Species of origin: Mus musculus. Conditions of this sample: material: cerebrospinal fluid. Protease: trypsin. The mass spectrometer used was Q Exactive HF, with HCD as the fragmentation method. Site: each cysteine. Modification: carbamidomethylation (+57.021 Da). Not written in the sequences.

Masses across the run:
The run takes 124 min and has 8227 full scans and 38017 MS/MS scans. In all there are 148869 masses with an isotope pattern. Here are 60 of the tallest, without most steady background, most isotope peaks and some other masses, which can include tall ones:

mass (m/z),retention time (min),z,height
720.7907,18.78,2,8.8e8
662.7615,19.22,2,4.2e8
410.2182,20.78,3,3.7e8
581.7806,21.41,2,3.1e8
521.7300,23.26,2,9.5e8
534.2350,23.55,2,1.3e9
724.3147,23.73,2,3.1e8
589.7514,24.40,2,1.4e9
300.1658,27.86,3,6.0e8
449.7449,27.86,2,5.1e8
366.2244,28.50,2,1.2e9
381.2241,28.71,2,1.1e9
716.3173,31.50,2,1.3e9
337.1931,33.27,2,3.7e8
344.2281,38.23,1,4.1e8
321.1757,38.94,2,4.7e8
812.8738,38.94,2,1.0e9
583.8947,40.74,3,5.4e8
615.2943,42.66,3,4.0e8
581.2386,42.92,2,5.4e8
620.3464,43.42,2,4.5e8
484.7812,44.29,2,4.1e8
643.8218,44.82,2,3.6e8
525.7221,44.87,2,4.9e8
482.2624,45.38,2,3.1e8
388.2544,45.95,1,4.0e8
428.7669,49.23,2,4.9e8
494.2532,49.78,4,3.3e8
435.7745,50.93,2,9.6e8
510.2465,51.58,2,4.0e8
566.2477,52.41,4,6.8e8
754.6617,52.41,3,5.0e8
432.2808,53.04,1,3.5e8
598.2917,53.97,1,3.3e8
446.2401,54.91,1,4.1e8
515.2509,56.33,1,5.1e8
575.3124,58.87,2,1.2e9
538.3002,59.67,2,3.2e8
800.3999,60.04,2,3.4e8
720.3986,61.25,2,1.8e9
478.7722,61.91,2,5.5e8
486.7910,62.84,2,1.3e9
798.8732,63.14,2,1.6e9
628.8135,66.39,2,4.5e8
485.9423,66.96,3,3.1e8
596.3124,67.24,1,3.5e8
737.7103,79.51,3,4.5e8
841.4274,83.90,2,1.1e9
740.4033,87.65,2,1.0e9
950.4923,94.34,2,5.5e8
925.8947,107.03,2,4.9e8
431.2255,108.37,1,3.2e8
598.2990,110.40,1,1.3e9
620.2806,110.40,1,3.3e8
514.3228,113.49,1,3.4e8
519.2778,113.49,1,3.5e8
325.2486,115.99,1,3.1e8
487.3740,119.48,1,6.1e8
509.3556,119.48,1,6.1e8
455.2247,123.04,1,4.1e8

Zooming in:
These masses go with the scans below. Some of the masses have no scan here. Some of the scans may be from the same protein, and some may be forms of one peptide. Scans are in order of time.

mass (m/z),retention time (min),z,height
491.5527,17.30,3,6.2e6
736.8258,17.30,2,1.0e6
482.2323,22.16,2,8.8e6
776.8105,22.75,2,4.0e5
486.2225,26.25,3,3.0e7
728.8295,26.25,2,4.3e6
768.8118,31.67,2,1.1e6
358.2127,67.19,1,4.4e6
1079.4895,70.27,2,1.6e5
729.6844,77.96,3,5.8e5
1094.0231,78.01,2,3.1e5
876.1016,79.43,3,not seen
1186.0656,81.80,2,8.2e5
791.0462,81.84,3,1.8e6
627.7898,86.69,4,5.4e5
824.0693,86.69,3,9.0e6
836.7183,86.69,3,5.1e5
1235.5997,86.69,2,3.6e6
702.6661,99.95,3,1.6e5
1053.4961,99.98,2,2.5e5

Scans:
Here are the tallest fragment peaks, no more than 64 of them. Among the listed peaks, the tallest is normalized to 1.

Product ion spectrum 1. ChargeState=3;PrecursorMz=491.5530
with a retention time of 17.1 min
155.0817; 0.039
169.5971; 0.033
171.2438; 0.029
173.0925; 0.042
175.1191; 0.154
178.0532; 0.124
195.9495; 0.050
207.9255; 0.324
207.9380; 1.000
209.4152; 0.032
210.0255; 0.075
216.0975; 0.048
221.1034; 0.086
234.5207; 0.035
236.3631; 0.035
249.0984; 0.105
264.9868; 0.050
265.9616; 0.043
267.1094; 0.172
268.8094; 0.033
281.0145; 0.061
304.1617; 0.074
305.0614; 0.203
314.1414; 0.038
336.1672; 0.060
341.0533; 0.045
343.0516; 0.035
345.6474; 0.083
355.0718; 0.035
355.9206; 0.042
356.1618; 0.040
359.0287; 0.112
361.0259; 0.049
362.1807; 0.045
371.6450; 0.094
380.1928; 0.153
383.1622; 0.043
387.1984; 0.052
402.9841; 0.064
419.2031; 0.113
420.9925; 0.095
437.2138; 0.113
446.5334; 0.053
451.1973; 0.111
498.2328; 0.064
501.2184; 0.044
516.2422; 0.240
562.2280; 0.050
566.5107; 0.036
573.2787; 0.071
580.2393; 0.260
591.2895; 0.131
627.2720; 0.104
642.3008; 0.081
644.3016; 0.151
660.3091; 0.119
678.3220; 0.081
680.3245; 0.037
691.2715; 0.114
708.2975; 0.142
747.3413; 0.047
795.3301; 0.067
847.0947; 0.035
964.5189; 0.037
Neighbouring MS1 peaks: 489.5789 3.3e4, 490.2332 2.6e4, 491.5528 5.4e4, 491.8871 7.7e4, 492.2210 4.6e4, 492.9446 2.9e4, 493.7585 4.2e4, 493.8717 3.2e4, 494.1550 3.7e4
Fragment assignments: {"y1": 175.1191, "b2-H2O": 249.0984, "b2": 267.1094, "y2": 304.1617, "y5-H2O²⁺": 345.6474, "b3-H2O": 362.1807, "b3": 380.1928, "y3-CH4SO": 387.1984, "b4-H2O": 419.2031, "b4": 437.2138, "y3": 451.1973, "y4-CH4SO": 516.2422, "y4-H2O": 562.2280, "b6-H2O": 573.2787, "y4": 580.2393, "b6": 591.2895, "y5-CH4SO": 644.3016, "b7-H2O": 660.3091, "b7": 678.3220, "y5-NH3": 691.2715, "y5": 708.2975, "b8-H2O": 747.3413, "y6": 795.3301}
Peptide call: EHLGPGSSQEM(+15.99)ER
Match confidence: very high, 99%
Next best: none found

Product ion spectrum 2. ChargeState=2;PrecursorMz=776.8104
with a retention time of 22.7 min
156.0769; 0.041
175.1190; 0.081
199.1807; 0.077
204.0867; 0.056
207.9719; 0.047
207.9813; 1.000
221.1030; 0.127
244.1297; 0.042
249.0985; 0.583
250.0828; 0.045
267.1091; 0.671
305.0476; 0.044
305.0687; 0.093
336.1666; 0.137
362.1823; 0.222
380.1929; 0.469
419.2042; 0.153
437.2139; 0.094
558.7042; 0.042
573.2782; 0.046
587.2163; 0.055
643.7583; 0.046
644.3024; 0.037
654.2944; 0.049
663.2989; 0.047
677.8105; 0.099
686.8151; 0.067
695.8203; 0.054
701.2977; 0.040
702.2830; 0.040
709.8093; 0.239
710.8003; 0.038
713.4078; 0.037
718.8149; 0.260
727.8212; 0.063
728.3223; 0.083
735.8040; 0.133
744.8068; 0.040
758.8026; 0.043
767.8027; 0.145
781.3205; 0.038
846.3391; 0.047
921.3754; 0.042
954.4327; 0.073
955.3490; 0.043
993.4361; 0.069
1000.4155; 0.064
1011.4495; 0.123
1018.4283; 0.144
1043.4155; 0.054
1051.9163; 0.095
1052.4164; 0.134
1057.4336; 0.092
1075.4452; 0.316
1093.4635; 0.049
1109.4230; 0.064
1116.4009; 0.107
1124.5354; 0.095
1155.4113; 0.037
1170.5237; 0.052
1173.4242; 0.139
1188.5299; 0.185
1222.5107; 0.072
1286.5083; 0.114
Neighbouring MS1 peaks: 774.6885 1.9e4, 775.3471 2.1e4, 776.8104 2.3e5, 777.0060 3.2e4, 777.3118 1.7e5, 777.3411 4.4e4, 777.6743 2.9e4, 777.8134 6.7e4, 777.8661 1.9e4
Against scan 1, this peptide measures about 79.97 Da heavier. Recurring here: scan 1's b2, b3, b4 and y1.
Fragment assignments: {"y1": 175.1190, "b2-H2O": 249.0985, "b2": 267.1091, "b3-H2O": 362.1823, "b3": 380.1929, "b4-H2O": 419.2042, "b4": 437.2139, "y9²⁺": 558.7042, "b6-H2O": 573.2782, "y10²⁺": 587.2163, "y11²⁺": 643.7583, "y5-CH4SO": 644.3024, "y12-H3PO4²⁺": 663.2989, "precursor-H3PO4²⁺": 727.8212, "precursor-H3PO4²⁺ 13C": 728.3223, "precursor-CH4SO²⁺": 744.8068, "precursor-H2O²⁺": 767.8027, "y8-H3PO4": 921.3754, "y8-CH4SO": 955.3490, "y9-H3PO4": 1018.4283, "y10-H3PO4": 1075.4452, "y10-CH4SO": 1109.4230, "y9": 1116.4009, "y10-H2O": 1155.4113, "y10": 1173.4242, "y11-H3PO4": 1188.5299, "y11-CH4SO": 1222.5107, "y11": 1286.5083}
Peptide call: EHLGPGS(+79.97)SQEM(+15.99)ER
Match confidence: low, 50%
Next best: EHLGPGSS(+79.97)QEM(+15.99)ER (low, 45%)

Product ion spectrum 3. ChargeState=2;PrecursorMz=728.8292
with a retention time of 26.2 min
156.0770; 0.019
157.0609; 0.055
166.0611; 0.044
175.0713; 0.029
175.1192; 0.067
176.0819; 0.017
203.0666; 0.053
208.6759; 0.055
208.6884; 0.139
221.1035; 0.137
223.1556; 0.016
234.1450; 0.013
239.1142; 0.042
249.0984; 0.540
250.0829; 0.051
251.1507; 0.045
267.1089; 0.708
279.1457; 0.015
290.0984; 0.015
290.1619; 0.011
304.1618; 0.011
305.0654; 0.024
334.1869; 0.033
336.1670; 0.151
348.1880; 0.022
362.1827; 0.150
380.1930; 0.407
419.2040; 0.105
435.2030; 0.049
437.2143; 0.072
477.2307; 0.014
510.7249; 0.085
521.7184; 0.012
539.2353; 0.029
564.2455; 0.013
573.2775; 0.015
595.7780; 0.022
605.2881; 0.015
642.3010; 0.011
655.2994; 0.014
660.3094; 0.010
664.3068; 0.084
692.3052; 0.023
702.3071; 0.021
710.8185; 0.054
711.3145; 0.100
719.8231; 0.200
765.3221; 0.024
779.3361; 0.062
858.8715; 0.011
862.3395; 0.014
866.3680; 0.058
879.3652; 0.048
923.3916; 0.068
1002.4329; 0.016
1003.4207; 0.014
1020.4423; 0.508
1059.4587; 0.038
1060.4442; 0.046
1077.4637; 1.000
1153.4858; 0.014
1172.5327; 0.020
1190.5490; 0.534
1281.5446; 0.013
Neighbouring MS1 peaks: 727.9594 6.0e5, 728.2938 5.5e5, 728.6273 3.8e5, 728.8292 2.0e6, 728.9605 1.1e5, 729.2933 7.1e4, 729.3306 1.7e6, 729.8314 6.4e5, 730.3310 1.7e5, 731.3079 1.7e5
Relative to scan 1, this peptide measures about 15.99 Da lighter. Shared peaks include that scan's b2, b3, b4, y1 and y2. Moved by the same mass: scan 1's y3 to 435.2030, y4 to 564.2455, y5 to 692.3052, y6 to 779.3361.
Fragment assignments: {"internal SS-H2O": 157.0609, "internal SS": 175.0713, "y1": 175.1192, "internal HL-CO": 223.1556, "a2": 239.1142, "b2-H2O": 249.0984, "internal HL": 251.1507, "b2": 267.1089, "y2": 304.1618, "b3-H2O": 362.1827, "b3": 380.1930, "b4-H2O": 419.2040, "y3": 435.2030, "b4": 437.2143, "y9²⁺": 510.7249, "y10²⁺": 539.2353, "y4": 564.2455, "b6-H2O": 573.2775, "y11²⁺": 595.7780, "y12-H2O²⁺": 655.2994, "b7-H2O": 660.3094, "y12²⁺": 664.3068, "y5": 692.3052, "precursor-H2O²⁺": 719.8231, "y6": 779.3361, "y7": 866.3680, "y8": 923.3916, "y9-H2O": 1002.4329, "y9-NH3": 1003.4207, "y9": 1020.4423, "y10-H2O": 1059.4587, "y10-NH3": 1060.4442, "y10": 1077.4637, "b11": 1153.4858, "y11-H2O": 1172.5327, "y11": 1190.5490}
Peptide call: EHLGPGSSQEMER
Match confidence: very high, 99%
Next best: none found

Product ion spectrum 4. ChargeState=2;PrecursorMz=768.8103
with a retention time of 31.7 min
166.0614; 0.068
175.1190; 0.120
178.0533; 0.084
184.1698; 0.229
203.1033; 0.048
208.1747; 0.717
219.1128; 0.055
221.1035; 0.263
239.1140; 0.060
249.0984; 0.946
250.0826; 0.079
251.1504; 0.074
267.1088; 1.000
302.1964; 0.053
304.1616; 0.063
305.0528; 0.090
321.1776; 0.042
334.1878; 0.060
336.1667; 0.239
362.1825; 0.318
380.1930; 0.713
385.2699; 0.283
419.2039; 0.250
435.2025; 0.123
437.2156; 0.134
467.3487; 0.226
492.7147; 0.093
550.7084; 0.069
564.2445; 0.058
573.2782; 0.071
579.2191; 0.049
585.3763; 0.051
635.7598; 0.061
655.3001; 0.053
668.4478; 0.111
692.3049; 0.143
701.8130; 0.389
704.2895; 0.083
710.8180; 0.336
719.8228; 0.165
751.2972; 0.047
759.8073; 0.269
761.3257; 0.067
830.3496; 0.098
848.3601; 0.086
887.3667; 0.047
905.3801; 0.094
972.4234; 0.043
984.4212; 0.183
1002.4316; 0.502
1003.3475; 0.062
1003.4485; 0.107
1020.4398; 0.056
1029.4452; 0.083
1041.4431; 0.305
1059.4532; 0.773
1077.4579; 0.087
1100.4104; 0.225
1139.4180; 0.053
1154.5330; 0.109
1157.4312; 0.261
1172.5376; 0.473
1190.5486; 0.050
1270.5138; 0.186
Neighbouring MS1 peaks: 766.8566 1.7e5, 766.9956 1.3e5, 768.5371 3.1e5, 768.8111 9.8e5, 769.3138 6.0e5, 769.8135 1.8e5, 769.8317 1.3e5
Compared with scan 3, this peptide measures about 79.96 Da heavier. Recurring here: scan 3's b2, b3, b4, y1, y2, y3, y4 and y5. Moved by the same mass, divided by the ion's charge: scan 3's y8 to 1003.3475, y9 to 1100.4104, y9²⁺ to 550.7084, y10 to 1157.4312, y10²⁺ to 579.2191.
Fragment assignments: {"y1": 175.1190, "a2": 239.1140, "b2-H2O": 249.0984, "internal HL": 251.1504, "b2": 267.1088, "y2": 304.1616, "b3-H2O": 362.1825, "b3": 380.1930, "b4-H2O": 419.2039, "y3": 435.2025, "b4": 437.2156, "y9²⁺": 550.7084, "y4": 564.2445, "b6-H2O": 573.2782, "y10²⁺": 579.2191, "y11²⁺": 635.7598, "y12-H3PO4²⁺": 655.3001, "y5": 692.3049, "y12²⁺": 704.2895, "precursor-H3PO4²⁺": 719.8228, "precursor-H2O²⁺": 759.8073, "y6-H3PO4": 761.3257, "y7-H3PO4": 848.3601, "y8-H3PO4": 905.3801, "y9-H3PO4": 1002.4316, "y8": 1003.3475, "y10-H3PO4": 1059.4532, "y9": 1100.4104, "y10-H2O": 1139.4180, "y10": 1157.4312, "y11-H3PO4": 1172.5376, "y11": 1270.5138}
Peptide call: EHLGPGSS(+79.97)QEMER
Match confidence: high, 85%
Next best: EHLGPGS(+79.97)SQEMER (very low, 15%)

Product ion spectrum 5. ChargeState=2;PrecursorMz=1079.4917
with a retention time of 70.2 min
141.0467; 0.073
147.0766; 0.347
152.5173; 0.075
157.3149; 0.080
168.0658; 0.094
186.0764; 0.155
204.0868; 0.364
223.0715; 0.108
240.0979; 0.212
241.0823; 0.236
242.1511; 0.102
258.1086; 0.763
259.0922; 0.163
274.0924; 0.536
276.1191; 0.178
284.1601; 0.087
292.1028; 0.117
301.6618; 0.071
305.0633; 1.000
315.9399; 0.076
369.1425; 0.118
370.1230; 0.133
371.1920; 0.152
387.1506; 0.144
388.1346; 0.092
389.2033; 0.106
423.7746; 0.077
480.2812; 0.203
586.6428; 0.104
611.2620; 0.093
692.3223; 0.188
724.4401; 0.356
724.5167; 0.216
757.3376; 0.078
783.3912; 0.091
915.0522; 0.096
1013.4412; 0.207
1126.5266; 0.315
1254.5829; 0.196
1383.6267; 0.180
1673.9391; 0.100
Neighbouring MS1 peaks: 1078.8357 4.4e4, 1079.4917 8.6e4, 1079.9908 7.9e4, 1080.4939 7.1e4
Fragment assignments: {"y1": 147.0766, "y2-H2O": 258.1086, "y2-NH3": 259.0922, "y2": 276.1191, "b3": 284.1601, "internal QEE-H2O": 369.1425, "internal EEE-H2O": 370.1230, "y3-H2O": 371.1920, "internal QEE": 387.1506, "internal EEE": 388.1346, "y3": 389.2033, "b5": 480.2812, "y6-H2O": 757.3376, "b8": 783.3912, "b10": 1013.4412, "b11": 1126.5266, "b12": 1254.5829, "b13": 1383.6267}
Peptide call: VPSPVSSEDDLQEEEQLEQ
Match confidence: very high, 99%
Next best: none found

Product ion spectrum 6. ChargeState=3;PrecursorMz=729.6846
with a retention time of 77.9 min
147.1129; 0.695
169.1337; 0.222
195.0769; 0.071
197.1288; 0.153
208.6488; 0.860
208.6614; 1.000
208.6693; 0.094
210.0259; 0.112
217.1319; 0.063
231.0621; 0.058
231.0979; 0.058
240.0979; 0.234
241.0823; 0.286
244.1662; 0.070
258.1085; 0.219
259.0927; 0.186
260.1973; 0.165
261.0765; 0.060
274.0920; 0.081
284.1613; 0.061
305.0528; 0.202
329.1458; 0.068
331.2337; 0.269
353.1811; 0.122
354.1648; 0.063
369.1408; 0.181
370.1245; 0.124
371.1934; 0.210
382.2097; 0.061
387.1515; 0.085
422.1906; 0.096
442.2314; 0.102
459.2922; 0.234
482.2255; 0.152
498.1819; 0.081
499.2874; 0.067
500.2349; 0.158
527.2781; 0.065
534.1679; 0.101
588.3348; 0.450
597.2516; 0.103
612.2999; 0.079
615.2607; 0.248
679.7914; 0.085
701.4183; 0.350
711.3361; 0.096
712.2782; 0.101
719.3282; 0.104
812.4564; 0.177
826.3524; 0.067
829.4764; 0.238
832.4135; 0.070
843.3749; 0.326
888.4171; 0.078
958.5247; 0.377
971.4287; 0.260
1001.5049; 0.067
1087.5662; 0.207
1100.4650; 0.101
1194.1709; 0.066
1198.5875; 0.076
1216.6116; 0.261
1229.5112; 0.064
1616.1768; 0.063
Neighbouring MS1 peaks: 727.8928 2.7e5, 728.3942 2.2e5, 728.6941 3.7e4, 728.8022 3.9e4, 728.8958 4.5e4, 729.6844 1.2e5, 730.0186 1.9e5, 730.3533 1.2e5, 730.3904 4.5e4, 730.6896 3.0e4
Fragment assignments: {"y1": 147.1129, "a2": 169.1337, "b2": 197.1288, "internal DD": 231.0621, "internal EE-CO": 231.0979, "internal QE-H2O": 240.0979, "internal EE-H2O": 241.0823, "internal QE": 258.1085, "internal EE": 259.0927, "y2": 260.1973, "b3": 284.1613, "internal EQA": 329.1458, "y3": 331.2337, "b4-H2O": 353.1811, "internal QEE-H2O": 369.1408, "b4": 371.1934, "internal QEE": 387.1515, "internal LEQA": 442.2314, "y4": 459.2922, "b5-H2O": 482.2255, "b5": 500.2349, "y5": 588.3348, "b6-H2O": 597.2516, "b6": 615.2607, "y6": 701.4183, "b7-H2O": 712.2782, "y7-NH3": 812.4564, "y7": 829.4764, "b8": 843.3749, "y8": 958.5247, "b9": 971.4287, "y9": 1087.5662, "b10": 1100.4650, "y10-H2O": 1198.5875, "y10": 1216.6116, "b11": 1229.5112}
Peptide call: PVSSEDDLQEEEQLEQAIK
Match confidence: very high, 99%
Next best: none found

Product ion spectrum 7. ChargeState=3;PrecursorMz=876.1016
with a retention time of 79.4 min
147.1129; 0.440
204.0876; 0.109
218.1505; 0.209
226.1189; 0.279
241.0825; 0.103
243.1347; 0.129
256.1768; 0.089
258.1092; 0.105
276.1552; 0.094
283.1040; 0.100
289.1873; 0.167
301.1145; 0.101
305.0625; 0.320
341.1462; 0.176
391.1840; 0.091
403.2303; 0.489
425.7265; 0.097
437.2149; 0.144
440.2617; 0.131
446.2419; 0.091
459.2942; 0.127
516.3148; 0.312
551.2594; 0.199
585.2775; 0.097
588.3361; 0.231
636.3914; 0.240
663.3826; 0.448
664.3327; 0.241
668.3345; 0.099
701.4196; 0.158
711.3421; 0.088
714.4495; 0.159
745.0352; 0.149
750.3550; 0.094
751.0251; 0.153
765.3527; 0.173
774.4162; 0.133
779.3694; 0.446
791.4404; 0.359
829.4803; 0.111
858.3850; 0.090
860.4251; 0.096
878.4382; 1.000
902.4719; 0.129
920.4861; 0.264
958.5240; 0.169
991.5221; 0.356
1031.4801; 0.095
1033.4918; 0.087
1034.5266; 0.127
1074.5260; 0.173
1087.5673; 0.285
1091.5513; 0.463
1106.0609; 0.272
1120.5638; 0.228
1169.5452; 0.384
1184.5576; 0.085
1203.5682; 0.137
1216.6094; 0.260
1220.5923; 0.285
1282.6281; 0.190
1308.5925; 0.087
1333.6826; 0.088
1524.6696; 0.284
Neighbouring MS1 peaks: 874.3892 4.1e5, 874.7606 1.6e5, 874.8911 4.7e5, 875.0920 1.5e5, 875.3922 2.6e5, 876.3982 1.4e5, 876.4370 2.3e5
Relative to scan 6, this peptide measures about 439.25 Da heavier. Shared peaks include that scan's y1, y4, y5, y6, y7, y8, y9 and y10. Shifted by that mass: scan 6's b8 to 1282.6281 (b12 here).
Fragment assignments: {"y1": 147.1129, "b2": 256.1768, "b4": 440.2617, "y4": 459.2942, "b11²⁺": 585.2775, "y5": 588.3361, "y6": 701.4196, "y7": 829.4803, "y8": 958.5240, "y9": 1087.5673, "b11": 1169.5452, "y10": 1216.6094, "b12": 1282.6281}
Peptide call: RVPSPVSSEDDLQEEEQLEQAIK
Match confidence: very high, 99%
Next best: none found

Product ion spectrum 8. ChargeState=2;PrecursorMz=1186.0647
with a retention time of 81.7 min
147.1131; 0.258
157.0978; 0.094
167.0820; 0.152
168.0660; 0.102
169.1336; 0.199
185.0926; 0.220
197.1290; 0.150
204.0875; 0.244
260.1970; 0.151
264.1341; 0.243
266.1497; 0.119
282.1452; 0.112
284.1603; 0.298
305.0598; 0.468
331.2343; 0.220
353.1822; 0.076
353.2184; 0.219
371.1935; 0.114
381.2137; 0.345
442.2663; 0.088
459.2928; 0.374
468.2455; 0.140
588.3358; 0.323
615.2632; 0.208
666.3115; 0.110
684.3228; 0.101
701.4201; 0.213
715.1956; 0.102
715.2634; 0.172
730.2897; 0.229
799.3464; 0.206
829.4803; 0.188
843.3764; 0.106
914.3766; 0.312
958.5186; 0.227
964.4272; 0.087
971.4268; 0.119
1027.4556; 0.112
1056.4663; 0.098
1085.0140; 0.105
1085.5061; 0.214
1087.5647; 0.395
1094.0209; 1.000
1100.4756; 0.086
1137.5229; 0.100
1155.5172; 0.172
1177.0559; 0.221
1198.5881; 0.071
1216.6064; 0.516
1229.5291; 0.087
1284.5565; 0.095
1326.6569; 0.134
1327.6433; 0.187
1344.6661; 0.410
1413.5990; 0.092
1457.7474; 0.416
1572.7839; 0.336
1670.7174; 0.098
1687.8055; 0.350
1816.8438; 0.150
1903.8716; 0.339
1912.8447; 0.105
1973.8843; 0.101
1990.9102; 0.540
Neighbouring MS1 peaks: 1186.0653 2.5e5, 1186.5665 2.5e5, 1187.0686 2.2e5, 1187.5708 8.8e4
Against scan 6, this peptide measures about 184.08 Da heavier. Recurring here: scan 6's y3, y4, y5, y6, y7, y8, y9 and y10. Shifted by that mass: scan 6's b2 to 381.2137 (b4 here), b3 to 468.2455 (b5 here), b5 to 684.3228 (b7 here), b6 to 799.3464 (b8 here), b8 to 1027.4556 (b10 here).
Fragment assignments: {"y1": 147.1131, "a2": 157.0978, "b2-H2O": 167.0820, "internal PV-CO": 169.1336, "b2": 185.0926, "internal PV": 197.1290, "y2": 260.1970, "b3-H2O": 264.1341, "internal SPV-H2O": 266.1497, "b3": 282.1452, "internal SPV": 284.1603, "y3": 331.2343, "internal LQE-H2O": 353.1822, "a4": 353.2184, "internal LQE": 371.1935, "b4": 381.2137, "y4-NH3": 442.2663, "y4": 459.2928, "b5": 468.2455, "y5": 588.3358, "internal PVSSED": 615.2632, "b7-H2O": 666.3115, "b7": 684.3228, "y6": 701.4201, "b8": 799.3464, "y7": 829.4803, "b9": 914.3766, "y8": 958.5186, "b10": 1027.4556, "y19-H2O²⁺": 1085.0140, "y19-NH3²⁺": 1085.5061, "y9": 1087.5647, "y19²⁺": 1094.0209, "b11": 1155.5172, "precursor-H2O²⁺": 1177.0559, "y10-H2O": 1198.5881, "y10": 1216.6064, "b12": 1284.5565, "y11-H2O": 1326.6569, "y11-NH3": 1327.6433, "y11": 1344.6661, "b13": 1413.5990, "y12": 1457.7474, "y13": 1572.7839, "b15": 1670.7174, "y14": 1687.8055, "y15": 1816.8438, "y16": 1903.8716, "b17": 1912.8447, "y17-NH3": 1973.8843, "y17": 1990.9102}
Peptide call: PSPVSSEDDLQEEEQLEQAIK
Match confidence: very high, 99%
Next best: none found

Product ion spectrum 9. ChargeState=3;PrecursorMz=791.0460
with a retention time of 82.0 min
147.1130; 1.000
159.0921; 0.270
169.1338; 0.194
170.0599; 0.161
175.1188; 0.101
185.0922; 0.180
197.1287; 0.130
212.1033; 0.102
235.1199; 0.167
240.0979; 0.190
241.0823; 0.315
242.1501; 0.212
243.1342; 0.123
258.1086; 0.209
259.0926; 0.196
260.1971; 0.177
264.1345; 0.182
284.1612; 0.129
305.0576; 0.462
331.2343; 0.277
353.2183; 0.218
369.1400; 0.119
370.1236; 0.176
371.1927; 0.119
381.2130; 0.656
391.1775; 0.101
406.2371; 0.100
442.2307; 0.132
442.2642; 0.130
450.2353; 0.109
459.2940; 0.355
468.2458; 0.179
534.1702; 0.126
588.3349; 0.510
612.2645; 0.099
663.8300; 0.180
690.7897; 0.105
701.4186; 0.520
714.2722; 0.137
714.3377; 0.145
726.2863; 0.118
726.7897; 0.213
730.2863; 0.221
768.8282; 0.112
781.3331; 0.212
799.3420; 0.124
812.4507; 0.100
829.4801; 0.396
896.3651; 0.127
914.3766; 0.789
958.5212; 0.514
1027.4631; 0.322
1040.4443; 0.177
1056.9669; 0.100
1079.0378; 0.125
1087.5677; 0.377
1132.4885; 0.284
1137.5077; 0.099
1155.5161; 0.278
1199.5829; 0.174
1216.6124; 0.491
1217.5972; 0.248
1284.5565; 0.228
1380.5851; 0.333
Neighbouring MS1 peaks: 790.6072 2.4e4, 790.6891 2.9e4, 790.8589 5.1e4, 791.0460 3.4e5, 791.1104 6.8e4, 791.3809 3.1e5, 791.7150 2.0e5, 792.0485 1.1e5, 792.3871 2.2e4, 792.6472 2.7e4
Same neutral mass as scan 8, at another charge and at about the same time. Shared peaks include scan 8's y3, y4, y5, y6, y7, y8, y9 and y10.
Fragment assignments: {"y1": 147.1130, "internal PV-CO": 169.1338, "b2": 185.0922, "internal PV": 197.1287, "internal QE-H2O": 240.0979, "internal EE-H2O": 241.0823, "internal LQ": 242.1501, "internal LE": 243.1342, "internal QE": 258.1086, "internal EE": 259.0926, "y2": 260.1971, "b3-H2O": 264.1345, "internal SPV": 284.1612, "y3": 331.2343, "a4": 353.2183, "internal LQE": 371.1927, "b4": 381.2130, "y7-H2O²⁺": 406.2371, "internal LEQA": 442.2307, "y4-NH3": 442.2642, "b5-H2O": 450.2353, "y4": 459.2940, "b5": 468.2458, "y5": 588.3349, "y11-H2O²⁺": 663.8300, "y6": 701.4186, "b8-H2O": 781.3331, "b8": 799.3420, "y7-NH3": 812.4507, "y7": 829.4801, "b9-H2O": 896.3651, "b9": 914.3766, "y8": 958.5212, "b10": 1027.4631, "y9": 1087.5677, "b11-H2O": 1137.5077, "b11": 1155.5161, "y10-NH3": 1199.5829, "y10": 1216.6124, "b12": 1284.5565}
Peptide call: PSPVSSEDDLQEEEQLEQAIK
Match confidence: very high, 99%
Next best: none found

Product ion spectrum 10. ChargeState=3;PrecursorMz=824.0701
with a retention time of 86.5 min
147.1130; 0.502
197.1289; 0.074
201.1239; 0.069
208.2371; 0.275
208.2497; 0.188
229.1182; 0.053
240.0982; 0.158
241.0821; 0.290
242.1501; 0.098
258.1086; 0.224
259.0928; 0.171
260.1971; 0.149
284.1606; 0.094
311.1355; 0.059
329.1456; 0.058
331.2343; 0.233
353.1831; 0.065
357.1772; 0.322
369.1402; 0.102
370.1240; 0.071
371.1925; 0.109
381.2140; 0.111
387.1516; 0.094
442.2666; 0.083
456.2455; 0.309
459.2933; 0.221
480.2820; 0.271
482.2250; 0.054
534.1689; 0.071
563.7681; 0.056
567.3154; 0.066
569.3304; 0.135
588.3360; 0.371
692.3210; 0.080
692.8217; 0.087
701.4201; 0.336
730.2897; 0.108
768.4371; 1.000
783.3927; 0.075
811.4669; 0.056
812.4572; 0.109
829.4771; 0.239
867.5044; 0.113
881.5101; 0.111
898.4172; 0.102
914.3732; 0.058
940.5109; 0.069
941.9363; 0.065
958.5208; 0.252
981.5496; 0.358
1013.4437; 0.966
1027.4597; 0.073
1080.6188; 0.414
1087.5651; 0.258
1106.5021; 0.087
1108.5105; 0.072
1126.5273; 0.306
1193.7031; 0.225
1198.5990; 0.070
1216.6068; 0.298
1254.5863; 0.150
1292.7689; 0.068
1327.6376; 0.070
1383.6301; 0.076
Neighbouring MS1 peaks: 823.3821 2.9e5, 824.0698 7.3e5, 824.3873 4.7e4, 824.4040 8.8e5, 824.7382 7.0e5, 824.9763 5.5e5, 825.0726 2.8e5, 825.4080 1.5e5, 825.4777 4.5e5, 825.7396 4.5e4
Compared with scan 9, this peptide measures about 99.07 Da heavier. The peaks in common include that scan's y3, y4, y5, y6, y7, y8, y9 and y10. Moved by the same mass: scan 9's b2 to 284.1606 (b3 here), b4 to 480.2820 (b5 here), b5 to 567.3154 (b6 here), b8 to 898.4172 (b9 here), b9 to 1013.4437 (b10 here).
Fragment assignments: {"y1": 147.1130, "b2": 197.1289, "internal QE-H2O": 240.0982, "internal EE-H2O": 241.0821, "internal LQ": 242.1501, "internal QE": 258.1086, "internal EE": 259.0928, "y2": 260.1971, "b3": 284.1606, "internal EQA-H2O": 311.1355, "internal EQA": 329.1456, "y3": 331.2343, "internal LQE-H2O": 353.1831, "internal QEE-H2O": 369.1402, "internal LQE": 371.1925, "b4": 381.2140, "internal QEE": 387.1516, "y4-NH3": 442.2666, "y4": 459.2933, "b5": 480.2820, "b6": 567.3154, "y5": 588.3360, "y6": 701.4201, "b8": 783.3927, "y7-H2O": 811.4669, "y7-NH3": 812.4572, "y7": 829.4771, "b9": 898.4172, "y8-H2O": 940.5109, "y8": 958.5208, "b10": 1013.4437, "y9": 1087.5651, "b11-H2O": 1108.5105, "b11": 1126.5273, "y10-H2O": 1198.5990, "y10": 1216.6068, "b12": 1254.5863, "y11-NH3": 1327.6376, "b13": 1383.6301}
Peptide call: VPSPVSSEDDLQEEEQLEQAIK
Match confidence: very high, 98%
Next best: none found
Probably co-isolated: DIQVIVNVPPTVQAR (2+, m/z 824.98): b2 229.1182, b3 357.1772, b4 456.2455, b5 569.3304, y7 768.4371, y8 867.5044, b8 881.5101, y9 981.5496, y10 1080.6188, y11 1193.7031, y12 1292.7689

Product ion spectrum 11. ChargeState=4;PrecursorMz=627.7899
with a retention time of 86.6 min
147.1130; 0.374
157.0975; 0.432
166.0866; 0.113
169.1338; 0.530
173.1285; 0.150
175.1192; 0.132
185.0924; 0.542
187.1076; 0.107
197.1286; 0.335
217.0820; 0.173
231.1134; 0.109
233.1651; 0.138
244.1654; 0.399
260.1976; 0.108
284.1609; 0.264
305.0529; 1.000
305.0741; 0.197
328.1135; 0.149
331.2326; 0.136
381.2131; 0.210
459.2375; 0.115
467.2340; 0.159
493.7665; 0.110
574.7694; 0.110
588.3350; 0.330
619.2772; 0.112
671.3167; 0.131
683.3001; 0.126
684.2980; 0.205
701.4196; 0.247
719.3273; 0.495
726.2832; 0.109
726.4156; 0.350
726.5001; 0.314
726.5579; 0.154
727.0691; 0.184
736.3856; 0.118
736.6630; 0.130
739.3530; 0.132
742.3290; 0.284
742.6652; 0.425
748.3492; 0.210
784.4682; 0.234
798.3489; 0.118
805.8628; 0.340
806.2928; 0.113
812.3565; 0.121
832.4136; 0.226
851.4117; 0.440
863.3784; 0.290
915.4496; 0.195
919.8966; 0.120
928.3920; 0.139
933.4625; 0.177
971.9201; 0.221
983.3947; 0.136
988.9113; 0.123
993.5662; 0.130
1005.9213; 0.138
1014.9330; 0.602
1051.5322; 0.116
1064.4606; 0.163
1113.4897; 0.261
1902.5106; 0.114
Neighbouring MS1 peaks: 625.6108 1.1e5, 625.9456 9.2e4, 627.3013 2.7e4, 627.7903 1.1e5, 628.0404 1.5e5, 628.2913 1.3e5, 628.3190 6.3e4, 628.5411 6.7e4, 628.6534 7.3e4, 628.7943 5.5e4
Compared with scan 10, the neutral mass is about 37.94 Da heavier. The peaks in common include scan 10's b2, b3, b4, y1, y2, y3, y5 and y6.
Fragment assignments: {"y1": 147.1130, "a2": 169.1338, "b2": 197.1286, "y2": 260.1976, "b3": 284.1609, "y3": 331.2326, "b4": 381.2131, "y5": 588.3350, "y11-NH3²⁺": 683.3001, "y6": 701.4196, "y12-H2O²⁺": 739.3530, "y12²⁺": 748.3492, "y13²⁺": 805.8628, "y14²⁺": 863.3784, "y17-H2O²⁺": 1005.9213, "y17²⁺": 1014.9330, "y18²⁺": 1064.4606}
Peptide call: VPSPVSSEDDLQEEEQLEQAIK, carrying a calcium ion in place of two protons (+37.947 Da) at an undetermined site
Match confidence: high, 90%
Next best: none found

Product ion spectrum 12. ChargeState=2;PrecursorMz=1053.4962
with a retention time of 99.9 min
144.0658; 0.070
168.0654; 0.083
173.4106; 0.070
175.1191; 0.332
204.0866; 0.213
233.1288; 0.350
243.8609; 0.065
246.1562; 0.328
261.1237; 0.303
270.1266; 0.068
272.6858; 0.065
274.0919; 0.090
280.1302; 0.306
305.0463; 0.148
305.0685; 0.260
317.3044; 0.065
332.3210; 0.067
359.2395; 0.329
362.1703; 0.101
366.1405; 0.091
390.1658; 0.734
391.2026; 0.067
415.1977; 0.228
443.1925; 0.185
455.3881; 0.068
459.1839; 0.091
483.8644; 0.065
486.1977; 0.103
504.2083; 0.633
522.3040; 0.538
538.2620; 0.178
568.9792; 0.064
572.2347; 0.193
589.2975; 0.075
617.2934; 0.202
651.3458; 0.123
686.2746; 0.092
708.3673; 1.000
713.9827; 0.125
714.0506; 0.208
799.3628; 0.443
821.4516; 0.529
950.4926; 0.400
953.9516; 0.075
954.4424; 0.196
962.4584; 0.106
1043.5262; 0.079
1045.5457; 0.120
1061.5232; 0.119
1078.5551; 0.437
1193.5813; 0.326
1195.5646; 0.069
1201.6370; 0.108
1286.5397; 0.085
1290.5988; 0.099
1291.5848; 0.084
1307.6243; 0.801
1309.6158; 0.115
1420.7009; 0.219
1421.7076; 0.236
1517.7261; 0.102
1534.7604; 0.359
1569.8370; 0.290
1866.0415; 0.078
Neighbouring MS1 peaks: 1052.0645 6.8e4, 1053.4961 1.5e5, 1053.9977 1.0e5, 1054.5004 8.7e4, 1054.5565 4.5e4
Fragment assignments: {"y1": 175.1191, "internal PY-CO": 233.1288, "y2": 246.1562, "internal PY": 261.1237, "b3": 280.1302, "y3": 359.2395, "internal PYE": 390.1658, "a4": 415.1977, "b4": 443.1925, "internal PYEN": 504.2083, "y4": 522.3040, "b5": 572.2347, "internal PYENL": 617.2934, "y5": 651.3458, "b6": 686.2746, "y6": 708.3673, "b7": 799.3628, "y7": 821.4516, "y8": 950.4926, "y16-NH3²⁺": 953.9516, "y16²⁺": 962.4584, "y9-NH3": 1061.5232, "y9": 1078.5551, "y10": 1193.5813, "y11-NH3": 1290.5988, "y11": 1307.6243, "y12": 1420.7009, "y12 13C": 1421.7076, "y13-NH3": 1517.7261, "y13": 1534.7604}
Peptide call: (-17.03)-QAPYENLNDQELGEYLAR
Match confidence: very high, 99%
Next best: none found

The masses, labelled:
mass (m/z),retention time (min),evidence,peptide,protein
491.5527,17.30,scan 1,EHLGPGSSQEM(+15.99)ER,Scg2
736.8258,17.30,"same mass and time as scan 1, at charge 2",EHLGPGSSQEM(+15.99)ER,Scg2
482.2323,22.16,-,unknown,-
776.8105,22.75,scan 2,EHLGPGS(+79.97)SQEM(+15.99)ER (site uncertain),Scg2
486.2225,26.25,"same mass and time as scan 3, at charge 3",EHLGPGSSQEMER,Scg2
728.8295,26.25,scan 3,EHLGPGSSQEMER,Scg2
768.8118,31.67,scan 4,EHLGPGSS(+79.97)QEMER (site uncertain),Scg2
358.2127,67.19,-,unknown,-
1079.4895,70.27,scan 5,VPSPVSSEDDLQEEEQLEQ,Scg2
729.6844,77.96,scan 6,PVSSEDDLQEEEQLEQAIK,Scg2
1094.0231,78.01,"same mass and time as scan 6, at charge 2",PVSSEDDLQEEEQLEQAIK,Scg2
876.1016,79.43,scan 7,RVPSPVSSEDDLQEEEQLEQAIK,Scg2
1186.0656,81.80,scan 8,PSPVSSEDDLQEEEQLEQAIK,Scg2
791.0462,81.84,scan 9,PSPVSSEDDLQEEEQLEQAIK,Scg2
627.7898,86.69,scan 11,VPSPVSSEDDLQEEEQLEQAIK with a calcium ion in place of two protons (+37.947 Da) (unlocalised),Scg2
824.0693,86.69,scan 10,VPSPVSSEDDLQEEEQLEQAIK,Scg2
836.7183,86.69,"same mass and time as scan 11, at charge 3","VPSPVSSEDDLQEEEQLEQAIK, carrying a calcium ion in place of two protons (+37.947 Da) at an undetermined site",Scg2
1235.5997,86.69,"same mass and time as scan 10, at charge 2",VPSPVSSEDDLQEEEQLEQAIK,Scg2
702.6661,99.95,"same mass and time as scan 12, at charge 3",(-17.03)-QAPYENLNDQELGEYLAR,Scg2
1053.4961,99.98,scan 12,(-17.03)-QAPYENLNDQELGEYLAR,Scg2

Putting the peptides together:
- Scans 1, 2, 3, 4, 5, 6, 7, 8, 9, 10, 11 and 12: 7 peptides of Secretogranin-2 (Scg2, Q03517). These scans cover residues 493-510 and 526-561 of its 617 residues.